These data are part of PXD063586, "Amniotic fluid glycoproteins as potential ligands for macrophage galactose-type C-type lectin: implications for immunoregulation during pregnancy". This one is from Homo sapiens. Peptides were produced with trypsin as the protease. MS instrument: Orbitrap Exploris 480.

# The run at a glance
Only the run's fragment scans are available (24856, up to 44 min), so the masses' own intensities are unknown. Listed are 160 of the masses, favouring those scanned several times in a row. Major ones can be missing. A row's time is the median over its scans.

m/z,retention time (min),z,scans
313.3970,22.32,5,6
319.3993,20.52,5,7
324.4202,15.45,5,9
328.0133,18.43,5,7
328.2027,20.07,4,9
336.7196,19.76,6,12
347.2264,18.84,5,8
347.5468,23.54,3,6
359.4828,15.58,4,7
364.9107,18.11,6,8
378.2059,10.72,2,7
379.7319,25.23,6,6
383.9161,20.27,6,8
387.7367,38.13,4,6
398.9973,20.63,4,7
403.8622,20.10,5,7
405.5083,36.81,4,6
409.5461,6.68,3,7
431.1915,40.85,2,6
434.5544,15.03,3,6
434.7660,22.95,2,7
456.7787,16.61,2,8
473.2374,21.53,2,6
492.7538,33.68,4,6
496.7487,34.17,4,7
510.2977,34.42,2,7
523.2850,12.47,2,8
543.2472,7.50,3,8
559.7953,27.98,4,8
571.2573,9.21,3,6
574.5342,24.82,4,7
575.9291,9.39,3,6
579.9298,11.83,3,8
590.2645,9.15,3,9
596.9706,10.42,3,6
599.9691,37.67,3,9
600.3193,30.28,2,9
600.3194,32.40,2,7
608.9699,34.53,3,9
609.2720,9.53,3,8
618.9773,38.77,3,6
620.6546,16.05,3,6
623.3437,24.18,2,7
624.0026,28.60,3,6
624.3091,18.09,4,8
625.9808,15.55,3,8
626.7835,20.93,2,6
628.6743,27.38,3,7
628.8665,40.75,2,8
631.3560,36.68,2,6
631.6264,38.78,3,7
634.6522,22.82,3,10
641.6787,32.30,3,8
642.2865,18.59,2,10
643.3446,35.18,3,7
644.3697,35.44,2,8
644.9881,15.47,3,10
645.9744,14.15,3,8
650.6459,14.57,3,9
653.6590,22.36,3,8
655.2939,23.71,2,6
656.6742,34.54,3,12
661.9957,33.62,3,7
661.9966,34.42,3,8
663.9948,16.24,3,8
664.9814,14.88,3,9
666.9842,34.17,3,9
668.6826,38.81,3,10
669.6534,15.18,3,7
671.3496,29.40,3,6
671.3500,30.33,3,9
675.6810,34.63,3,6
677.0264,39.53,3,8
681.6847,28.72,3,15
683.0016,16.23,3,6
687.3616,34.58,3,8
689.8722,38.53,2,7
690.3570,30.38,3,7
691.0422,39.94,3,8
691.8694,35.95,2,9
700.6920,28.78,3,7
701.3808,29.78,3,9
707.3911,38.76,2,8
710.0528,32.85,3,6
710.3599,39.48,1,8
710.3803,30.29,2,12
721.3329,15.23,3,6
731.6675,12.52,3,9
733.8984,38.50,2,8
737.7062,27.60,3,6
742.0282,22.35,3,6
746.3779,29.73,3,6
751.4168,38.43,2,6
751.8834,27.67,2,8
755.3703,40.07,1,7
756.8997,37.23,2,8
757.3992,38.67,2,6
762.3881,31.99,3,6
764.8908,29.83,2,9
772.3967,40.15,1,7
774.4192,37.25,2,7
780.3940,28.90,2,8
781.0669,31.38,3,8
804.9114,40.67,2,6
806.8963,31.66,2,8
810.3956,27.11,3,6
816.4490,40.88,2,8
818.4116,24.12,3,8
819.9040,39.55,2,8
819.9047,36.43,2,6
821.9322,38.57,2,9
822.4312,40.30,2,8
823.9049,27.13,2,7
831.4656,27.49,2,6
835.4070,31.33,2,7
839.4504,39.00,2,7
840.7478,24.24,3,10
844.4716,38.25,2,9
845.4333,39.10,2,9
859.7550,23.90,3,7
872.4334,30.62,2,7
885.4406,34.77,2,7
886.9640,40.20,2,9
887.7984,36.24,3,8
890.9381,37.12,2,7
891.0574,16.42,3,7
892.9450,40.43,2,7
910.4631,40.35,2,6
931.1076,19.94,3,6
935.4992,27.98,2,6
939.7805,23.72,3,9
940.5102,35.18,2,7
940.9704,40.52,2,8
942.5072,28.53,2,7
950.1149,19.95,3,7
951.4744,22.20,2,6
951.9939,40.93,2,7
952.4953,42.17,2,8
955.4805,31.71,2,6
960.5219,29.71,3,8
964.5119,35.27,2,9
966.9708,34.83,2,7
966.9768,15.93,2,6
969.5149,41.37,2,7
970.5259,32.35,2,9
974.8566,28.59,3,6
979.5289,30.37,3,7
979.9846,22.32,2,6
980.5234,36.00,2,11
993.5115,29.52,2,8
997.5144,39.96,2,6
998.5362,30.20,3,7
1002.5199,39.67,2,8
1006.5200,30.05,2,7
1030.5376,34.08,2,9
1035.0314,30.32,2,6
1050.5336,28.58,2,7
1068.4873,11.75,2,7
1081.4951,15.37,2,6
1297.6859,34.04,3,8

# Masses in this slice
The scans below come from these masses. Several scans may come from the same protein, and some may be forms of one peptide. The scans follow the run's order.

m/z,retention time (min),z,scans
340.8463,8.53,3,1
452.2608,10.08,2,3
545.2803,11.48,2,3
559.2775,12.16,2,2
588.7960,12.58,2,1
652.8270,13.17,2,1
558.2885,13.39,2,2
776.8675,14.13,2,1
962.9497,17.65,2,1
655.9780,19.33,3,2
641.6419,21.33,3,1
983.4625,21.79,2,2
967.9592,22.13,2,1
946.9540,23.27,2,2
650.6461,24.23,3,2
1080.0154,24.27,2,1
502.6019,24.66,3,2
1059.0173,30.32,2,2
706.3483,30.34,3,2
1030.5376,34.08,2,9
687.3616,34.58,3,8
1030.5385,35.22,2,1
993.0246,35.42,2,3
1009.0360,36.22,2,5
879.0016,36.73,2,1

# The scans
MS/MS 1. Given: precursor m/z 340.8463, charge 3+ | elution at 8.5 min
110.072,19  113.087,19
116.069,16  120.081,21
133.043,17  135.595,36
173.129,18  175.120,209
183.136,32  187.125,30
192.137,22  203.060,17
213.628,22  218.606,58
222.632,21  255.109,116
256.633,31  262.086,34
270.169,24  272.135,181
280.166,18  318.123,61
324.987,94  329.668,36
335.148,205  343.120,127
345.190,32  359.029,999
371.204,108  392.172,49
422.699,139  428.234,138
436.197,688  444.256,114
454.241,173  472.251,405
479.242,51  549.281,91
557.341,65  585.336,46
First choice: DRVTITC[Carbamidomethyl]R (near certain)
Annotated peaks: {"133.043": "imm. C(cam)", "175.120": "y1", "218.606": "y3++", "255.109": "b2-NH3", "262.086": "internal TC[Carbamidomethyl]", "272.135": "b2", "318.123": "y2-NH3", "335.148": "y2", "371.204": "b3", "436.197": "y3", "444.256": "a4", "454.241": "b4-H2O", "472.251": "b4", "549.281": "y4", "557.341": "a5", "585.336": "b5"}

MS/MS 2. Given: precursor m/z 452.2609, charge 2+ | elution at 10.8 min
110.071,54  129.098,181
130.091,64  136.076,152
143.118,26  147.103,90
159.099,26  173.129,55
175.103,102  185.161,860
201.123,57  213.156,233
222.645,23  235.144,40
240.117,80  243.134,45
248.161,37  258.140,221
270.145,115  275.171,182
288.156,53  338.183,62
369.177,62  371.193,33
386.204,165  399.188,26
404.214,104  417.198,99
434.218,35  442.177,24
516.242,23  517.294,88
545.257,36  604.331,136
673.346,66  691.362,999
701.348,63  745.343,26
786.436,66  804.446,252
First choice: VLSSIEQK (likely); else VISSIEQK (long shot)
The I/L forms fit the peaks equally well.
Annotated peaks, taking the likeliest candidate: {"173.129": "internal LS-CO", "201.123": "internal LS", "243.134": "internal IE", "270.145": "internal LSS-H2O", "275.171": "y2", "288.156": "internal LSS", "371.193": "internal IEQ", "386.204": "y3-H2O", "404.214": "y3", "417.198": "internal SSIE", "517.294": "y4", "604.331": "y5", "673.346": "y6-H2O", "691.362": "y6", "786.436": "y7-H2O", "804.446": "y7"}

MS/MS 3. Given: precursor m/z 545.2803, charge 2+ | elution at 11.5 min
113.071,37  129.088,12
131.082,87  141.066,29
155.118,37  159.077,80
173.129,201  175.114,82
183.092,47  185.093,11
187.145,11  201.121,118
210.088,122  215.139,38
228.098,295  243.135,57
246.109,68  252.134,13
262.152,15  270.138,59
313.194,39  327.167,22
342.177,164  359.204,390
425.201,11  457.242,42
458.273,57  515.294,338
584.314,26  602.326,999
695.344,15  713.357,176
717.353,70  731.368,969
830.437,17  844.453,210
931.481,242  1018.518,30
First choice: ASSLESGVPSR (near certain)
Annotated peaks: {"131.082": "a2", "141.066": "b2-H2O", "159.077": "b2", "185.093": "internal PS", "215.139": "internal LE-CO", "228.098": "b3-H2O", "243.135": "internal LE", "246.109": "b3", "262.152": "y2", "342.177": "y3-NH3", "359.204": "y3", "457.242": "y9-H2O++", "458.273": "y4", "515.294": "y5", "584.314": "y6-H2O", "602.326": "y6", "844.453": "y8", "931.481": "y9", "1018.518": "y10"}

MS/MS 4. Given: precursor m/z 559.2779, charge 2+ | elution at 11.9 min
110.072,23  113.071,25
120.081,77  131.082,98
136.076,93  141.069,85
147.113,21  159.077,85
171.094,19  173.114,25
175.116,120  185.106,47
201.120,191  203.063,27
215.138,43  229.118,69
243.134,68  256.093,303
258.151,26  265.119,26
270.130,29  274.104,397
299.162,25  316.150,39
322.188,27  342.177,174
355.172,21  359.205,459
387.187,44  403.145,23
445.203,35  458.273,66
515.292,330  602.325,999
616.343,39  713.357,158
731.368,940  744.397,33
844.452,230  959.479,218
Relative to scan 3, the neutral mass is about 28.00 Da heavier. Shared peaks include scan 3's b2, y3, y4, y5, y6 and y8. Shifted by that mass: scan 3's b3 to 274.104, y9 to 959.479.
First choice: ASS[Formyl]LESGVPSR (very likely)
Annotated peaks: {"131.082": "a2", "159.077": "b2", "175.116": "y1", "215.138": "internal LE-CO", "229.118": "internal S[Formyl]L", "243.134": "internal LE", "256.093": "b3-H2O", "258.151": "y5++", "274.104": "b3", "316.150": "internal SS[Formyl]L", "342.177": "y3-NH3", "359.205": "y3", "387.187": "b4", "458.273": "y4", "515.292": "y5", "602.325": "y6", "713.357": "y7-H2O", "731.368": "y7", "844.452": "y8", "959.479": "y9"}

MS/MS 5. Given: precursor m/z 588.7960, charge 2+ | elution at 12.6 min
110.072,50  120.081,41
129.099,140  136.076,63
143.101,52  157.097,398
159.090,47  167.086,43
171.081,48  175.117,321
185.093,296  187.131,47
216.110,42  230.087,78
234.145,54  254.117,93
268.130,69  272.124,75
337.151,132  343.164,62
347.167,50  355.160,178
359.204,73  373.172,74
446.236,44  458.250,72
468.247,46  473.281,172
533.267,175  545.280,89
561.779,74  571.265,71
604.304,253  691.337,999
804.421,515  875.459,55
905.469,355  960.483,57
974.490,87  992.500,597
First choice: SPSTLSASVGDR (near certain)
Annotated peaks: {"157.097": "a2", "175.117": "y1", "185.093": "b2", "272.124": "b3", "347.167": "y3", "355.160": "b4-H2O", "373.172": "b4", "446.236": "y4", "468.247": "b5-H2O", "533.267": "y5", "545.280": "y11++", "604.304": "y6", "691.337": "y7", "804.421": "y8", "905.469": "y9", "974.490": "y10-H2O", "992.500": "y10"}

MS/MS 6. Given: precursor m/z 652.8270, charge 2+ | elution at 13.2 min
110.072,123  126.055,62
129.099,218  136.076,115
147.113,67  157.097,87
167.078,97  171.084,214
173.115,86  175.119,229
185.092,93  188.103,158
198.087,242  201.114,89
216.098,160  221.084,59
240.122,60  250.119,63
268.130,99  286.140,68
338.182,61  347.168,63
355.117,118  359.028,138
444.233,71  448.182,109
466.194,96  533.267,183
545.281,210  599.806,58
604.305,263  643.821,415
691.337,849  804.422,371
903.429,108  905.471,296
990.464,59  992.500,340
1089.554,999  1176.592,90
Relative to scan 5, this peptide measures about 128.06 Da heavier. The peaks in common include that scan's y3, y5, y6, y7, y8, y9, y10 and y11++.
First choice: QSPSTLSASVGDR (near certain)
Annotated peaks: {"157.097": "internal VG", "175.119": "y1", "185.092": "internal SP", "188.103": "a2", "198.087": "b2-H2O", "216.098": "b2", "268.130": "internal PST-H2O", "286.140": "internal PST", "347.168": "y3", "444.233": "y9-H2O++", "533.267": "y5", "545.281": "y11++", "604.305": "y6", "643.821": "prec-H2O++", "691.337": "y7", "804.422": "y8", "905.471": "y9", "992.500": "y10", "1089.554": "y11", "1176.592": "y12"}

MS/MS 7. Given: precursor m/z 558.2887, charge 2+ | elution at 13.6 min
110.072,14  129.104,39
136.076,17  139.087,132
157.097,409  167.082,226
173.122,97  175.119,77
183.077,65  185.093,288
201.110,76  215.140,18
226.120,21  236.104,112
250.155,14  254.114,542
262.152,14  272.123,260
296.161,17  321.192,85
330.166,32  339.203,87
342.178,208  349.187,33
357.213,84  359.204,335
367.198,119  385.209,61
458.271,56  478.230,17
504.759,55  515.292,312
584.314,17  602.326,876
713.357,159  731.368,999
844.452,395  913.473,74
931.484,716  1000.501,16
Against scan 3, this peptide measures about 26.02 Da heavier. Shared peaks include scan 3's y2, y3, y4, y5, y6, y8 and y9. Moved by the same mass: scan 3's b2 to 185.093, b3 to 272.123.
First choice: [Delta:H(2)C(2)]-ASSLESGVPSR (very likely)
Annotated peaks: {"157.097": "a2", "167.082": "b2-H2O", "175.119": "y1", "185.093": "b2", "254.114": "b3-H2O", "262.152": "y2", "272.123": "b3", "330.166": "internal SLE", "342.178": "y3-NH3", "357.213": "a4", "359.204": "y3", "367.198": "b4-H2O", "385.209": "b4", "458.271": "y4", "515.292": "y5", "584.314": "y6-H2O", "602.326": "y6", "713.357": "y7-H2O", "731.368": "y7", "844.452": "y8", "913.473": "y9-H2O", "931.484": "y9", "1000.501": "y10-H2O"}

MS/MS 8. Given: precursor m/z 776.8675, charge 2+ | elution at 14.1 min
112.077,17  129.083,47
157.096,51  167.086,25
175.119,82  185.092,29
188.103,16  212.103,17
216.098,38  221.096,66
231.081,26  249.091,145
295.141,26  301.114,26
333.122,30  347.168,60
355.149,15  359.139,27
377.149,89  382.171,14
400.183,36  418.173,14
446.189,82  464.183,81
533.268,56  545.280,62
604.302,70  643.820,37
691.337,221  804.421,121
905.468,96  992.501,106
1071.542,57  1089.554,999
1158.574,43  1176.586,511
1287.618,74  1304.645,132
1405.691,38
Relative to scan 6, the neutral mass is about 248.08 Da heavier. The peaks in common include that scan's y6, y7, y8, y9, y10, y11, y11++ and y12. Moved by the same mass: that scan's b2 to 464.183 (b4 here).
First choice: M[Oxidation]TQSPSTLSASVGDR (near certain)
Annotated peaks: {"157.096": "internal VG", "175.119": "y1", "185.092": "b2-CH4SO", "188.103": "internal QS-CO", "216.098": "internal QS", "221.096": "a2", "231.081": "b2-H2O", "249.091": "b2", "347.168": "y3", "359.139": "b3-H2O", "377.149": "b3", "400.183": "b4-CH4SO", "464.183": "b4", "533.268": "y5", "545.280": "y11++", "604.302": "y6", "643.820": "y13-H2O++", "691.337": "y7", "804.421": "y8", "905.468": "y9", "992.501": "y10", "1071.542": "y11-H2O", "1089.554": "y11", "1158.574": "y12-H2O", "1176.586": "y12", "1287.618": "y13-NH3", "1304.645": "y13", "1405.691": "y14"}

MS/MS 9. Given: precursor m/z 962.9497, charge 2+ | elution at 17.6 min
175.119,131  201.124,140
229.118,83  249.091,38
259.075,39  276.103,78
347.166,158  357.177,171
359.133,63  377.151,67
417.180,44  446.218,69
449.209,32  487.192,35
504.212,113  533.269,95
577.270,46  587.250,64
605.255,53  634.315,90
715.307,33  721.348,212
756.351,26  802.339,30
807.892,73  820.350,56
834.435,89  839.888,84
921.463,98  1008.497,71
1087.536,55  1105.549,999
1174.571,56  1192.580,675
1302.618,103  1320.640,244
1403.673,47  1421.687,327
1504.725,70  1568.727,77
First choice: no peptide assigned

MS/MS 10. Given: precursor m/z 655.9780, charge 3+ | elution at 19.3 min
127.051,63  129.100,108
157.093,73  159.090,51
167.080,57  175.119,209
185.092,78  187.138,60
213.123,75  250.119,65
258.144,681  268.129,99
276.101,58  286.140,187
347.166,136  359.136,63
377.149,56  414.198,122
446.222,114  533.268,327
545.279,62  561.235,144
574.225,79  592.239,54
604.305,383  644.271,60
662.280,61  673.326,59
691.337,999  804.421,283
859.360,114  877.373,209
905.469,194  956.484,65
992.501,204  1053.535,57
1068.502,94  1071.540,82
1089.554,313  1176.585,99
Against scan 8, this peptide measures about 413.19 Da heavier. Shared peaks include scan 8's y6, y7, y8, y9, y10, y11, y11++ and y12. Shifted by that mass: scan 8's b2 to 662.280 (b5 here), b4 to 877.373 (b7 here).
First choice: [Carbamidomethyl]-DIQM[Oxidation]TQSPSTLSASVGDR (likely); else D[Carbamidomethyl]IQM[Oxidation]TQSPSTLSASVGDR (long shot)
The fragments leave the site open.
Annotated peaks, taking the likeliest candidate: {"167.080": "internal SP-H2O", "175.119": "y1", "185.092": "internal SP", "258.144": "a2", "268.129": "b2-H2O", "276.101": "internal QM[Oxidation]", "286.140": "b2", "347.166": "y3", "359.136": "internal QM[Oxidation]T-H2O", "377.149": "internal QM[Oxidation]T", "414.198": "b3", "533.268": "y5", "545.279": "y11++", "561.235": "b4", "604.305": "y6", "644.271": "b5-H2O", "662.280": "b5", "673.326": "y7-H2O", "691.337": "y7", "804.421": "y8", "859.360": "b7-H2O", "877.373": "b7", "905.469": "y9", "992.501": "y10", "1071.540": "y11-H2O", "1089.554": "y11", "1176.585": "y12"}

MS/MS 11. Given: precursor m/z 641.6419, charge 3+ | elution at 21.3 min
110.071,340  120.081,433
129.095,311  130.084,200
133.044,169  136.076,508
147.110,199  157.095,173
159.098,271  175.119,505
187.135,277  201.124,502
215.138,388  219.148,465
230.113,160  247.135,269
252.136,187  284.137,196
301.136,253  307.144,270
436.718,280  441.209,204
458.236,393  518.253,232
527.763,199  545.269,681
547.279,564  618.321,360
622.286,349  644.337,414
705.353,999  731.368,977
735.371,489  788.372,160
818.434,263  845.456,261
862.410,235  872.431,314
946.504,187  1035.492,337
First choice: no peptide assigned

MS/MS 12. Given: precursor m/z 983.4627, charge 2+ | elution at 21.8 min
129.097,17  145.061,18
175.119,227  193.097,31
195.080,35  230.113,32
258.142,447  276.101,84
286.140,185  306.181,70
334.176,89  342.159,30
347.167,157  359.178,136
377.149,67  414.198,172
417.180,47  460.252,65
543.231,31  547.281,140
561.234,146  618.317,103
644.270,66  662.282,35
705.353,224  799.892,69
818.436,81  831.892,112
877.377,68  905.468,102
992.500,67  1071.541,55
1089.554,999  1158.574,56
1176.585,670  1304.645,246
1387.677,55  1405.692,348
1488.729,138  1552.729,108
Relative to scan 8, this peptide measures about 413.19 Da heavier. The peaks in common include scan 8's y1, y3, y9, y10, y11, y12, y13 and y14. Moved by the same mass: that scan's b2 to 662.282 (b5 here), b4 to 877.377 (b7 here).
First choice: [Carbamidomethyl]-DIQM[Oxidation]TQSPSTLSASVGDR (toss-up); else D[Carbamidomethyl]IQM[Oxidation]TQSPSTLSASVGDR (long shot)
The fragments leave the site open.
Annotated peaks, taking the likeliest candidate: {"145.061": "a1", "175.119": "y1", "230.113": "internal TQ", "258.142": "a2", "276.101": "internal QM[Oxidation]", "286.140": "b2", "347.167": "y3", "377.149": "internal QM[Oxidation]T", "414.198": "b3", "561.234": "b4", "644.270": "b5-H2O", "662.282": "b5", "831.892": "y16-H2O++", "877.377": "b7", "905.468": "y9", "992.500": "y10", "1071.541": "y11-H2O", "1089.554": "y11", "1158.574": "y12-H2O", "1176.585": "y12", "1304.645": "y13", "1387.677": "y14-H2O", "1405.692": "y14", "1488.729": "y15-CH4SO", "1552.729": "y15"}

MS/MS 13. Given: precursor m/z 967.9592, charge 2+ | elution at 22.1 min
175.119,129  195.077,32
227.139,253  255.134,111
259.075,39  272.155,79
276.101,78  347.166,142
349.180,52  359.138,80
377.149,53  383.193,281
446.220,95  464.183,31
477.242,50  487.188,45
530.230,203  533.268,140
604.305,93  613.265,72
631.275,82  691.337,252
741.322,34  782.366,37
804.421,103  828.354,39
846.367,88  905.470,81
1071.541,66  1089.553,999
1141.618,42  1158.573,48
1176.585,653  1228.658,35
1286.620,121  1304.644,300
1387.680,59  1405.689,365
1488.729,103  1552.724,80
Against scan 6, the neutral mass is about 630.26 Da heavier. The peaks in common include scan 6's y3, y5, y6, y7, y8, y9, y11 and y12. Moved by the same mass: scan 6's b2 to 846.367 (b7 here).
First choice: [Acetyl]-DIQMTQSPSTLSASVGDR (near certain)
Annotated peaks: {"175.119": "y1", "347.166": "y3", "530.230": "b4", "533.268": "y5", "604.305": "y6", "613.265": "b5-H2O", "631.275": "b5", "691.337": "y7", "741.322": "b6-H2O", "804.421": "y8", "828.354": "b7-H2O", "846.367": "b7", "905.470": "y9", "1071.541": "y11-H2O", "1089.553": "y11", "1158.573": "y12-H2O", "1176.585": "y12", "1304.644": "y13", "1387.680": "y14-H2O", "1405.689": "y14"}

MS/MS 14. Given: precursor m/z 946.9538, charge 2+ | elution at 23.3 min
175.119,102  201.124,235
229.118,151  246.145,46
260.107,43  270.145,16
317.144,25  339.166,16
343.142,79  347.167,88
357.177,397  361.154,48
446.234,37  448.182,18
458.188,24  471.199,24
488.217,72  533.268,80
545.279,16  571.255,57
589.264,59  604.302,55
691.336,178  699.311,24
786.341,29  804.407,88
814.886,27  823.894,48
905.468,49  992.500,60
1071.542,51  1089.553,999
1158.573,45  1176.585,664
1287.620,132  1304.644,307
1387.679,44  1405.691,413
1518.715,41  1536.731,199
Relative to scan 13, this peptide measures about 42.01 Da lighter. Shared peaks include scan 13's y5, y6, y7, y9, y11, y12, y13 and y14. Shifted by that mass: scan 13's b4 to 488.217, b5 to 589.264.
First choice: DIQMTQSPSTLSASVGDR (near certain)
Annotated peaks: {"175.119": "y1", "201.124": "a2", "229.118": "b2", "260.107": "internal QM", "317.144": "internal TQS", "339.166": "b3-H2O", "343.142": "internal QMT-H2O", "347.167": "y3", "357.177": "b3", "361.154": "internal QMT", "446.234": "y4", "488.217": "b4", "533.268": "y5", "545.279": "y11++", "571.255": "b5-H2O", "589.264": "b5", "604.302": "y6", "691.336": "y7", "699.311": "b6-H2O", "786.341": "b7-H2O", "823.894": "y16-H2O++", "905.468": "y9", "992.500": "y10", "1071.542": "y11-H2O", "1089.553": "y11", "1158.573": "y12-H2O", "1176.585": "y12", "1287.620": "y13-NH3", "1304.644": "y13", "1387.679": "y14-H2O", "1405.691": "y14", "1518.715": "y15-H2O", "1536.731": "y15"}

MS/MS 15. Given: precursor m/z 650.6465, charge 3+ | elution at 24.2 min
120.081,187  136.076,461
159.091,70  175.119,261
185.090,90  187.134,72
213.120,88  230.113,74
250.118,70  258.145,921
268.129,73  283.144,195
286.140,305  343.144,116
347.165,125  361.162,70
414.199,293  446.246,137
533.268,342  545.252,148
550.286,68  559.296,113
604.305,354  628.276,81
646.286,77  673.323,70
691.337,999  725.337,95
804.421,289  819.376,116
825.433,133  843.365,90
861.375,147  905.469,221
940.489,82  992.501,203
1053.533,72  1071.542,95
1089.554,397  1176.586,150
First choice: [Carbamidomethyl]-DIQMTQSPSTLSASVGDR (toss-up); else D[Carbamidomethyl]IQMTQSPSTLSASVGDR (long shot)
The fragments leave the site open.
Annotated peaks, taking the likeliest candidate: {"175.119": "y1", "185.090": "internal SP", "230.113": "internal TQ", "258.145": "a2", "268.129": "b2-H2O", "286.140": "b2", "347.165": "y3", "414.199": "b3", "533.268": "y5", "604.305": "y6", "628.276": "b5-H2O", "646.286": "b5", "673.323": "y7-H2O", "691.337": "y7", "804.421": "y8", "843.365": "b7-H2O", "861.375": "b7", "905.469": "y9", "992.501": "y10", "1071.542": "y11-H2O", "1089.554": "y11", "1176.586": "y12"}

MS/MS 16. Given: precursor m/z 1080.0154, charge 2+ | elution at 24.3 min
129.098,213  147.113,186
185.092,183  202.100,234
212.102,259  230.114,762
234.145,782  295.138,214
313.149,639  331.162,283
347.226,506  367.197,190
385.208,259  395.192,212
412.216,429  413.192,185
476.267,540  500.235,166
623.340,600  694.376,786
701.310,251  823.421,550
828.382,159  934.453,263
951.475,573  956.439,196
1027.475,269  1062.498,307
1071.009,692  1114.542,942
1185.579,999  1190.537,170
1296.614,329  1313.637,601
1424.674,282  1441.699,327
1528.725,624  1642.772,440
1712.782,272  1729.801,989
First choice: QTTVSNSQQAYQEAFEISK (near certain)
Annotated peaks: {"147.113": "y1", "212.102": "b2-H2O", "230.114": "b2", "234.145": "y2", "313.149": "b3-H2O", "331.162": "b3", "347.226": "y3", "412.216": "b4-H2O", "476.267": "y4", "500.235": "b5-NH3", "623.340": "y5", "694.376": "y6", "701.310": "b7-NH3", "823.421": "y7", "828.382": "b8-H2O", "934.453": "y8-NH3", "951.475": "y8", "956.439": "b9-H2O", "1027.475": "b10-H2O", "1071.009": "prec-H2O++", "1114.542": "y9", "1185.579": "y10", "1190.537": "b11-H2O", "1296.614": "y11-NH3", "1313.637": "y11", "1424.674": "y12-NH3", "1441.699": "y12", "1528.725": "y13", "1642.772": "y14", "1712.782": "y15-NH3", "1729.801": "y15"}

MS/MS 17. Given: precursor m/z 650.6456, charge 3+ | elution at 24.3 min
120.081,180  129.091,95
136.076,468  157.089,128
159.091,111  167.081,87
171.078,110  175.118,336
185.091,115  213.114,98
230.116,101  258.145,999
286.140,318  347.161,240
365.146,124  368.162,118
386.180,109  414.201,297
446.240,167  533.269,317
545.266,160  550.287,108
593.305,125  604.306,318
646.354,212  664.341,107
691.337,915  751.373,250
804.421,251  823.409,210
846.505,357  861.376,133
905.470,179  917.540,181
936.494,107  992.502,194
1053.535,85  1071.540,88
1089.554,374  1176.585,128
Against scan 14, this peptide measures about 57.02 Da heavier. Shared peaks include scan 14's y4, y5, y6, y7, y9, y10, y11 and y12. Moved by the same mass: that scan's b2 to 286.140, b3 to 414.201.
First choice: [Carbamidomethyl]-DIQMTQSPSTLSASVGDR (toss-up); else D[Carbamidomethyl]IQMTQSPSTLSASVGDR (long shot)
The fragments leave the site open.
Annotated peaks, taking the likeliest candidate: {"167.081": "internal SP-H2O", "175.118": "y1", "185.091": "internal SP", "230.116": "internal TQ", "258.145": "a2", "286.140": "b2", "414.201": "b3", "446.240": "y4", "533.269": "y5", "604.306": "y6", "691.337": "y7", "804.421": "y8", "861.376": "b7", "905.470": "y9", "992.502": "y10", "1071.540": "y11-H2O", "1089.554": "y11", "1176.585": "y12"}

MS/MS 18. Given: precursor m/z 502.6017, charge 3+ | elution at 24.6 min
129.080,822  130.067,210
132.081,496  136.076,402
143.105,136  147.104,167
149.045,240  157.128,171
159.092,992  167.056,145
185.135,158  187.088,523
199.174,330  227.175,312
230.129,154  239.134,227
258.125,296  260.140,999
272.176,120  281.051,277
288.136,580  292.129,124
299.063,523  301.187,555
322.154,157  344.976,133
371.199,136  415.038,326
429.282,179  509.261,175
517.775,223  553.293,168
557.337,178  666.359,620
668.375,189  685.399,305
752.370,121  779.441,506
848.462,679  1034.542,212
First choice: TWLAWYQQKPGK (near certain)
Annotated peaks: {"136.076": "imm. Y", "159.092": "imm. W", "230.129": "internal AW-CO", "258.125": "internal AW", "260.140": "a2", "288.136": "b2", "292.129": "internal YQ", "301.187": "y3", "429.282": "y4", "509.261": "y8-NH3++", "517.775": "y8++", "553.293": "y9++", "557.337": "y5", "668.375": "y6-NH3", "685.399": "y6", "848.462": "y7", "1034.542": "y8"}

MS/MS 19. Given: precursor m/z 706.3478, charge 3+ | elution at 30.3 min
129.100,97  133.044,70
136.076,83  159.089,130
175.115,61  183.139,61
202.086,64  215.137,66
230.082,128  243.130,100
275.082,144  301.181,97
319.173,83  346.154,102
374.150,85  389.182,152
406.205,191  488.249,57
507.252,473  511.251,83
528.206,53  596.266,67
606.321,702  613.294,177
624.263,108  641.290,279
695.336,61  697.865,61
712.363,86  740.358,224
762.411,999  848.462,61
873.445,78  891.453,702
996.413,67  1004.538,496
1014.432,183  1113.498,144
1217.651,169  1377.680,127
First choice: [Carbamidomethyl]-GDSGGPLVC[Carbamidomethyl]GGVLEGVVTSGSR (toss-up); else GD[Carbamidomethyl]SGGPLVC[Carbamidomethyl]GGVLEGVVTSGSR (long shot)
The fragments leave the site open.
Annotated peaks, taking the likeliest candidate: {"133.044": "imm. C(cam)", "275.082": "internal C[Carbamidomethyl]GG", "319.173": "y3", "374.150": "internal VC[Carbamidomethyl]GG", "389.182": "y4-NH3", "406.205": "y4", "507.252": "y5", "528.206": "b6", "606.321": "y6", "613.294": "a7", "641.290": "b7", "712.363": "a8", "740.358": "b8", "762.411": "y8", "873.445": "y9-H2O", "891.453": "y9", "996.413": "b11-H2O", "1004.538": "y10", "1014.432": "b11", "1113.498": "b12", "1217.651": "y13", "1377.680": "y14"}

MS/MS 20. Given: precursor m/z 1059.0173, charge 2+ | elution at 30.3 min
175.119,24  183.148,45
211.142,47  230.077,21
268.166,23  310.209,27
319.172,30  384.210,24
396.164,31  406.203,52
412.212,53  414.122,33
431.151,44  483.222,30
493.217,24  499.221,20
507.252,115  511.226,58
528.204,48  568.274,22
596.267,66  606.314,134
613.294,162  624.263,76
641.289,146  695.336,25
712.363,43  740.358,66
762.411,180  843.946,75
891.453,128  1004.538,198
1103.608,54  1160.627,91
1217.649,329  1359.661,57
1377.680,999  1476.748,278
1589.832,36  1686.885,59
First choice: [Carbamidomethyl]-GDSGGPLVC[Carbamidomethyl]GGVLEGVVTSGSR (toss-up); else GD[Carbamidomethyl]SGGPLVC[Carbamidomethyl]GGVLEGVVTSGSR (long shot)
The fragments leave the site open.
Annotated peaks, taking the likeliest candidate: {"175.119": "y1", "230.077": "b2", "268.166": "internal GPL", "319.172": "y3", "406.203": "y4", "431.151": "b5", "507.252": "y5", "528.204": "b6", "613.294": "a7", "641.289": "b7", "712.363": "a8", "740.358": "b8", "762.411": "y8", "843.946": "y17++", "891.453": "y9", "1004.538": "y10", "1103.608": "y11", "1160.627": "y12", "1217.649": "y13", "1359.661": "y14-H2O", "1377.680": "y14", "1476.748": "y15", "1589.832": "y16", "1686.885": "y17"}

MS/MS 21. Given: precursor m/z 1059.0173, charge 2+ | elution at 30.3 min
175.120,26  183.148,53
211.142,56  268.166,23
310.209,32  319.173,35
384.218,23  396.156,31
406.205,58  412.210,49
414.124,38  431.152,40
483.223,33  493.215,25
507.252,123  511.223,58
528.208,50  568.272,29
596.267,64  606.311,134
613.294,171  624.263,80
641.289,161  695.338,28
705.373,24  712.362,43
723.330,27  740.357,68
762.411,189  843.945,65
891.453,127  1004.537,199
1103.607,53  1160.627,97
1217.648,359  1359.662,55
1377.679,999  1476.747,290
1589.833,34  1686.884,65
First choice: GD[Carbamidomethyl]SGGPLVC[Carbamidomethyl]GGVLEGVVTSGSR (long shot); else [Carbamidomethyl]-GDSGGPLVC[Carbamidomethyl]GGVLEGVVTSGSR (long shot)
The fragments leave the site open.
Annotated peaks, taking the likeliest candidate: {"175.120": "y1", "183.148": "internal PL-CO", "211.142": "internal PL", "268.166": "internal GPL", "319.173": "y3", "406.205": "y4", "431.152": "b5", "507.252": "y5", "528.208": "b6", "613.294": "a7", "641.289": "b7", "712.362": "a8", "740.357": "b8", "762.411": "y8", "843.945": "y17++", "891.453": "y9", "1004.537": "y10", "1103.607": "y11", "1160.627": "y12", "1217.648": "y13", "1359.662": "y14-H2O", "1377.679": "y14", "1476.747": "y15", "1589.833": "y16", "1686.884": "y17"}

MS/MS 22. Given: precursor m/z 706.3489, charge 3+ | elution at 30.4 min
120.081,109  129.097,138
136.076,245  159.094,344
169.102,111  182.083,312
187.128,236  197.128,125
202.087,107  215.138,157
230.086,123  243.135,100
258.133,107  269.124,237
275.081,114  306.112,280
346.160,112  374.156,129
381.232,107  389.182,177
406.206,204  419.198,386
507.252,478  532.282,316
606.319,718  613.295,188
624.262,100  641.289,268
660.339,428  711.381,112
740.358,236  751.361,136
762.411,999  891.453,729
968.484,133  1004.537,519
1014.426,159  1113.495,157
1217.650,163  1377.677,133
First choice: [Carbamidomethyl]-GDSGGPLVC[Carbamidomethyl]GGVLEGVVTSGSR (long shot); else GD[Carbamidomethyl]SGGPLVC[Carbamidomethyl]GGVLEGVVTSGSR (long shot)
The fragments leave the site open.
Annotated peaks, taking the likeliest candidate: {"215.138": "internal LE-CO", "243.135": "internal LE", "275.081": "internal C[Carbamidomethyl]GG", "389.182": "y4-NH3", "406.206": "y4", "507.252": "y5", "606.319": "y6", "613.295": "a7", "641.289": "b7", "740.358": "b8", "762.411": "y8", "891.453": "y9", "1004.537": "y10", "1014.426": "b11", "1113.495": "b12", "1217.650": "y13", "1377.677": "y14"}

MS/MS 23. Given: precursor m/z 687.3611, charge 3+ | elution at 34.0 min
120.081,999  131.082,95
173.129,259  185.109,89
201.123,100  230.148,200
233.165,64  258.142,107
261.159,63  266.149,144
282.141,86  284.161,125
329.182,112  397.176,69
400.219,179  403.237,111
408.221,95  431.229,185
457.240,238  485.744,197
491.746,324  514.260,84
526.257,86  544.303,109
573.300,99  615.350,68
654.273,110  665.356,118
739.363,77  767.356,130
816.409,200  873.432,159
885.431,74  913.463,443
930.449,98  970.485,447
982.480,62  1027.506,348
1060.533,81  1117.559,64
First choice: GTVAAPSVFIFPPSDE[Carbamidomethyl]QLK (long shot); else GTVAAPSVFIFPPSD[Carbamidomethyl]EQLK (long shot); else GTVAAPSVFIFPPSDEQLK[Carbamidomethyl] (long shot)
The fragments leave the site open.
Annotated peaks, taking the likeliest candidate: {"120.081": "imm. F", "131.082": "a2", "230.148": "a3", "258.142": "b3", "266.149": "internal PSV-H2O", "284.161": "internal PSV", "329.182": "b4", "400.219": "b5", "431.229": "internal PSVF", "485.744": "y8++", "665.356": "b8-H2O", "873.432": "y7", "970.485": "y8", "1117.559": "y9"}

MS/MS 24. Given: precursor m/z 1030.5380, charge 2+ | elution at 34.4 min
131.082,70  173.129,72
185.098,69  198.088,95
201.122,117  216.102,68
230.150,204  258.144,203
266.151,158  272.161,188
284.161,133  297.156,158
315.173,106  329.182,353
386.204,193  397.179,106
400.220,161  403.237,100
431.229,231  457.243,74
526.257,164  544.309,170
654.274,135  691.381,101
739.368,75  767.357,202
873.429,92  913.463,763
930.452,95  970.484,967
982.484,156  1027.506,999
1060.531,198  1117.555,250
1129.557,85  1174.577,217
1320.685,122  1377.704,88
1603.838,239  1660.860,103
First choice: [Carbamidomethyl]-GTVAAPSVFIFPPSDEQLK (toss-up)
Annotated peaks: {"198.088": "b2-H2O", "266.151": "internal PSV-H2O", "272.161": "internal TVA", "284.161": "internal PSV", "297.156": "b3-H2O", "386.204": "b4", "431.229": "internal PSVF", "457.243": "b5", "654.274": "internal PPSDEQ", "691.381": "internal PSVFIF", "913.463": "y8", "1060.531": "y9", "1320.685": "y11", "1603.838": "y14"}

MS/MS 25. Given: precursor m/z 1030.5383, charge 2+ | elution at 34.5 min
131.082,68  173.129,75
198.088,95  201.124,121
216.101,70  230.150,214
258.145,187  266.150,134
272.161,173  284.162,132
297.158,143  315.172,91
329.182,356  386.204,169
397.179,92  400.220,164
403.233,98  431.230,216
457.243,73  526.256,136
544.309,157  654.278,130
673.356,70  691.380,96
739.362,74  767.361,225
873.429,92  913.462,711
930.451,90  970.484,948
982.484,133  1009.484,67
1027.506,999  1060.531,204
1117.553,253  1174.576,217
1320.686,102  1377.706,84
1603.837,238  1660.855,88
First choice: [Carbamidomethyl]-GTVAAPSVFIFPPSDEQLK (long shot)
Annotated peaks: {"198.088": "b2-H2O", "216.101": "b2", "266.150": "internal PSV-H2O", "272.161": "internal TVA", "284.162": "internal PSV", "297.158": "b3-H2O", "315.172": "b3", "386.204": "b4", "431.230": "internal PSVF", "457.243": "b5", "654.278": "internal PPSDEQ", "691.380": "internal PSVFIF", "913.462": "y8", "1060.531": "y9", "1320.686": "y11", "1603.837": "y14"}

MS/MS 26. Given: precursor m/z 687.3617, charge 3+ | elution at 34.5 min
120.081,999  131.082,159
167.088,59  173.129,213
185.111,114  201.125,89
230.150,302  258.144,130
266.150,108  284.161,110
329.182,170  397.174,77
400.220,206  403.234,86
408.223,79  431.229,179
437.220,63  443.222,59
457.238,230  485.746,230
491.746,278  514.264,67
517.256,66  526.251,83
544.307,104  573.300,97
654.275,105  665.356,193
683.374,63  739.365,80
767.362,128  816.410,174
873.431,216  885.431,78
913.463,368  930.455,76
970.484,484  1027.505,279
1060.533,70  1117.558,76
First choice: GTVAAPSVFIFPPSDE[Carbamidomethyl]QLK (long shot); else GTVAAPSVFIFPPSD[Carbamidomethyl]EQLK (long shot); else GTVAAPSVFIFPPSDEQLK[Carbamidomethyl] (long shot)
The fragments leave the site open.
Annotated peaks, taking the likeliest candidate: {"120.081": "imm. F", "131.082": "a2", "173.129": "internal TV-CO", "201.125": "internal TV", "230.150": "a3", "258.144": "b3", "266.150": "internal PSV-H2O", "284.161": "internal PSV", "329.182": "b4", "397.174": "internal PPSD", "400.220": "b5", "431.229": "internal PSVF", "437.220": "y7++", "485.746": "y8++", "665.356": "b8-H2O", "683.374": "b8", "873.431": "y7", "970.484": "y8", "1117.558": "y9"}

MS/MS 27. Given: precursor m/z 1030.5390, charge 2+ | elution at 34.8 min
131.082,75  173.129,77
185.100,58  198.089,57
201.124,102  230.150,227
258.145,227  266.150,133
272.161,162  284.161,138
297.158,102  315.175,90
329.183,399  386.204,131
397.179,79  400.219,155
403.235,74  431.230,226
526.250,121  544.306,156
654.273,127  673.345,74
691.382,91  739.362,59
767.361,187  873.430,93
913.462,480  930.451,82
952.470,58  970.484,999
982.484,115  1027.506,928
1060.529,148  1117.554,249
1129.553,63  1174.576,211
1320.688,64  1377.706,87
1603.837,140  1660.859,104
First choice: GTVAAPSVFIFPPSDE[Carbamidomethyl]QLK (long shot); else GTVAAPSVFIFPPSD[Carbamidomethyl]EQLK (long shot)
The fragments leave the site open.
Annotated peaks, taking the likeliest candidate: {"131.082": "a2", "230.150": "a3", "258.145": "b3", "266.150": "internal PSV-H2O", "272.161": "internal TVA", "284.161": "internal PSV", "329.183": "b4", "400.219": "b5", "431.230": "internal PSVF", "691.382": "internal PSVFIF", "873.430": "y7", "952.470": "y8-H2O", "970.484": "y8", "1117.554": "y9", "1377.706": "y11", "1660.859": "y14"}

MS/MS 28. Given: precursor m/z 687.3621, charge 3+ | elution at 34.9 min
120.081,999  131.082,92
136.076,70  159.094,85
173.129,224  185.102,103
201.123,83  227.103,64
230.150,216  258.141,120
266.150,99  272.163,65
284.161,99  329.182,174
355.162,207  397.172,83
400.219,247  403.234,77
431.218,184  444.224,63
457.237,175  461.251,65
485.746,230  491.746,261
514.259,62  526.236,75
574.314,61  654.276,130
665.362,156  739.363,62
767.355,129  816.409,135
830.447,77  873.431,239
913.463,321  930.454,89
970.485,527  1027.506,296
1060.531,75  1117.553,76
First choice: GTVAAPSVFIFPPSDE[Carbamidomethyl]QLK (long shot); else GTVAAPSVFIFPPSDEQLK[Carbamidomethyl] (long shot)
The fragments leave the site open.
Annotated peaks, taking the likeliest candidate: {"120.081": "imm. F", "131.082": "a2", "173.129": "internal TV-CO", "201.123": "internal TV", "230.150": "a3", "266.150": "internal PSV-H2O", "272.163": "internal TVA", "284.161": "internal PSV", "329.182": "b4", "397.172": "internal PPSD", "400.219": "b5", "485.746": "y8++", "665.362": "b8-H2O", "830.447": "b9", "873.431": "y7", "970.485": "y8", "1117.553": "y9"}

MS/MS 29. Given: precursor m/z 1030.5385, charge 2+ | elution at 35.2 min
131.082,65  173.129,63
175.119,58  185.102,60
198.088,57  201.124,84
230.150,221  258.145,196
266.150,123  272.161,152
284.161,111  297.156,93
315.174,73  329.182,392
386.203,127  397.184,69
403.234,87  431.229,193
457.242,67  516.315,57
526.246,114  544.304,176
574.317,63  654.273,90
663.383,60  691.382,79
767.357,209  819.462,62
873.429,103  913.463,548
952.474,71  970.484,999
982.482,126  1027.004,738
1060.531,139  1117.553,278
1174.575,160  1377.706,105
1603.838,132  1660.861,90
First choice: GTVAAPSVFIFPPSDE[Carbamidomethyl]QLK (long shot)
Annotated peaks: {"131.082": "a2", "230.150": "a3", "258.145": "b3", "266.150": "internal PSV-H2O", "272.161": "internal TVA", "284.161": "internal PSV", "329.182": "b4", "431.229": "internal PSVF", "574.317": "y4", "691.382": "internal PSVFIF", "873.429": "y7", "952.474": "y8-H2O", "970.484": "y8", "1117.553": "y9", "1377.706": "y11", "1660.861": "y14"}

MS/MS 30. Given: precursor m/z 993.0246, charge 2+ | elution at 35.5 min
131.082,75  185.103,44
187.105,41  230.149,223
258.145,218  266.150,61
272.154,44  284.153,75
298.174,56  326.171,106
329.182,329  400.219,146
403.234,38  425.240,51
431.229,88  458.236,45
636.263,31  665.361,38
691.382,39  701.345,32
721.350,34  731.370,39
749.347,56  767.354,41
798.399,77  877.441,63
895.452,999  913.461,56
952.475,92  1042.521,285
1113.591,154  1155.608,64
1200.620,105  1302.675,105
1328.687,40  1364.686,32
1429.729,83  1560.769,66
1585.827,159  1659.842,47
First choice: GTVAAPSVFIFPPSD[Dehydrated]EQLK (long shot); else GTVAAPSVFIFPPS[Dehydrated]DEQLK (long shot); else GTVAAPSVFIFPPSDE[Dehydrated]QLK (long shot)
The fragments leave the site open.
Annotated peaks, taking the likeliest candidate: {"131.082": "a2", "230.149": "a3", "258.145": "b3", "329.182": "b4", "400.219": "b5", "431.229": "internal PSVF", "636.263": "internal PPSD[Dehydrated]EQ", "665.361": "b8-H2O", "691.382": "internal PSVFIF", "701.345": "y6", "798.399": "y7", "877.441": "y8-H2O", "895.452": "y8", "1042.521": "y9", "1155.608": "y10", "1302.675": "y11", "1585.827": "y14"}

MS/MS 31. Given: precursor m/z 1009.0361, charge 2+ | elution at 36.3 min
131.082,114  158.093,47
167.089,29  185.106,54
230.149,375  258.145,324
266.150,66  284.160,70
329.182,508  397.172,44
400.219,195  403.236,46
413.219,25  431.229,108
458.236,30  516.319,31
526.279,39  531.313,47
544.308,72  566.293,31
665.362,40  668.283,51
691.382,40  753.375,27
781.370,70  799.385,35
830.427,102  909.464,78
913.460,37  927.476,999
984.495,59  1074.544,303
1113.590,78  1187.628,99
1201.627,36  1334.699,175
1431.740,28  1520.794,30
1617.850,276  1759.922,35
First choice: GTVAAPSVFIFPPSDE[Methyl]QLK (very likely)
Annotated peaks: {"131.082": "a2", "230.149": "a3", "258.145": "b3", "266.150": "internal PSV-H2O", "284.160": "internal PSV", "329.182": "b4", "397.172": "internal PPSD", "400.219": "b5", "431.229": "internal PSVF", "531.313": "y4", "544.308": "internal PSVFI", "566.293": "b7-H2O", "665.362": "b8-H2O", "668.283": "internal PPSDE[Methyl]Q", "691.382": "internal PSVFIF", "909.464": "y8-H2O", "927.476": "y8", "1074.544": "y9", "1334.699": "y11", "1520.794": "y13", "1617.850": "y14", "1759.922": "y16"}

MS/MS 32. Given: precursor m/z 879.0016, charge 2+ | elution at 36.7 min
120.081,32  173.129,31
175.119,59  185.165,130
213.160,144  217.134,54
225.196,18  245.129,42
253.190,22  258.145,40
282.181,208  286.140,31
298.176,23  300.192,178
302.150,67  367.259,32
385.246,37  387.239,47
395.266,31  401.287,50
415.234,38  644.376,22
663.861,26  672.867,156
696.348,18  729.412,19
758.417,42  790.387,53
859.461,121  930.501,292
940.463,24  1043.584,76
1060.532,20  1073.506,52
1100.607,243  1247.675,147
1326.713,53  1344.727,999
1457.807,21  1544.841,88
First choice: LVSLPFGIATNQDLIR (near certain)
Annotated peaks: {"120.081": "imm. F", "175.119": "y1", "185.165": "a2", "213.160": "b2", "217.134": "internal PF-CO", "245.129": "internal PF", "282.181": "b3-H2O", "298.176": "internal SLP", "300.192": "b3", "302.150": "internal PFG", "395.266": "b4-H2O", "401.287": "y3", "415.234": "internal LPFG", "644.376": "y5", "663.861": "y12-H2O++", "672.867": "y12++", "729.412": "y13++", "758.417": "y6", "859.461": "y7", "930.501": "y8", "1043.584": "y9", "1100.607": "y10", "1247.675": "y11", "1326.713": "y12-H2O", "1344.727": "y12", "1457.807": "y13", "1544.841": "y14"}

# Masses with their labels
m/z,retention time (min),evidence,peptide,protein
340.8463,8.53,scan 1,DRVTITC[Carbamidomethyl]R,Immunoglobulin kappa light chain (P0DOX7) (or a close relative)
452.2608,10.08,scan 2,VLSSIEQK (I or L uncertain),YWHAB (or a close relative)
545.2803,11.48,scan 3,ASSLESGVPSR,Immunoglobulin kappa light chain (P0DOX7) (or a close relative)
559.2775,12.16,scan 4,ASS[Formyl]LESGVPSR,Immunoglobulin kappa light chain (P0DOX7) (or a close relative)
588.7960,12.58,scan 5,SPSTLSASVGDR,Immunoglobulin kappa light chain (P0DOX7) (or a close relative)
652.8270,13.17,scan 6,QSPSTLSASVGDR,Immunoglobulin kappa light chain (P0DOX7) (or a close relative)
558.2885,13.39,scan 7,[Delta:H(2)C(2)]-ASSLESGVPSR,Immunoglobulin kappa light chain (P0DOX7) (or a close relative)
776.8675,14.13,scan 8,M[Oxidation]TQSPSTLSASVGDR,Immunoglobulin kappa light chain (P0DOX7) (or a close relative)
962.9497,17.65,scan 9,unlabelled,-
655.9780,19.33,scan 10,[Carbamidomethyl]-DIQM[Oxidation]TQSPSTLSASVGDR (uncertain),"Immunoglobulin kappa light chain (P0DOX7) (or a close relative), if the peptide is right"
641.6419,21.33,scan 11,unlabelled,-
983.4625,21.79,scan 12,[Carbamidomethyl]-DIQM[Oxidation]TQSPSTLSASVGDR (uncertain),"Immunoglobulin kappa light chain (P0DOX7) (or a close relative), if the peptide is right"
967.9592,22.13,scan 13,[Acetyl]-DIQMTQSPSTLSASVGDR,Immunoglobulin kappa light chain (P0DOX7) (or a close relative)
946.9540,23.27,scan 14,DIQMTQSPSTLSASVGDR,Immunoglobulin kappa light chain (P0DOX7) (or a close relative)
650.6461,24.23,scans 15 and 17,[Carbamidomethyl]-DIQMTQSPSTLSASVGDR (uncertain),"Immunoglobulin kappa light chain (P0DOX7) (or a close relative), if the peptide is right"
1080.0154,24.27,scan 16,QTTVSNSQQAYQEAFEISK,YWHAB
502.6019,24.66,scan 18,TWLAWYQQKPGK,Immunoglobulin kappa light chain (P0DOX7)
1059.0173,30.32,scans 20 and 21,[Carbamidomethyl]-GDSGGPLVC[Carbamidomethyl]GGVLEGVVTSGSR (only a guess),"CFD, if the peptide is right"
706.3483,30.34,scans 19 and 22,[Carbamidomethyl]-GDSGGPLVC[Carbamidomethyl]GGVLEGVVTSGSR (uncertain),"CFD, if the peptide is right"
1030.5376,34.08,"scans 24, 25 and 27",[Carbamidomethyl]-GTVAAPSVFIFPPSDEQLK (only a guess),"Immunoglobulin kappa light chain (P0DOX7), if the peptide is right"
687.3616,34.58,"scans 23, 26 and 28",GTVAAPSVFIFPPSDE[Carbamidomethyl]QLK (only a guess),"Immunoglobulin kappa light chain (P0DOX7), if the peptide is right"
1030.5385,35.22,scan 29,GTVAAPSVFIFPPSDE[Carbamidomethyl]QLK (only a guess),"Immunoglobulin kappa light chain (P0DOX7), if the peptide is right"
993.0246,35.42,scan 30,GTVAAPSVFIFPPSD[Dehydrated]EQLK (site uncertain),Immunoglobulin kappa light chain (P0DOX7)
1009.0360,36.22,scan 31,GTVAAPSVFIFPPSDE[Methyl]QLK,Immunoglobulin kappa light chain (P0DOX7)
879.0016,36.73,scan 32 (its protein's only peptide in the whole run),LVSLPFGIATNQDLIR,HMCN1 (rests on one peptide)

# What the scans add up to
- Scans 1, 3, 4, 5, 6, 7, 8, 13, 14, 18, 30 and 31: 8 peptides of Immunoglobulin kappa light chain (P0DOX7). These scans cover residues 1-24, 31-42, 51-61 and 108-126 of its 214 residues. 6 of the peptides could also come from a close relative. Scans 10, 12, 15, 17, 23, 24, 25, 26, 27, 28 and 29 may belong here too.
- Scans 2 and 16: 2 peptides of 14-3-3 protein beta/alpha (YWHAB, P31946). These scans cover residues 63-70 and 141-159 of its 246 residues. 1 of the peptides could also come from a close relative.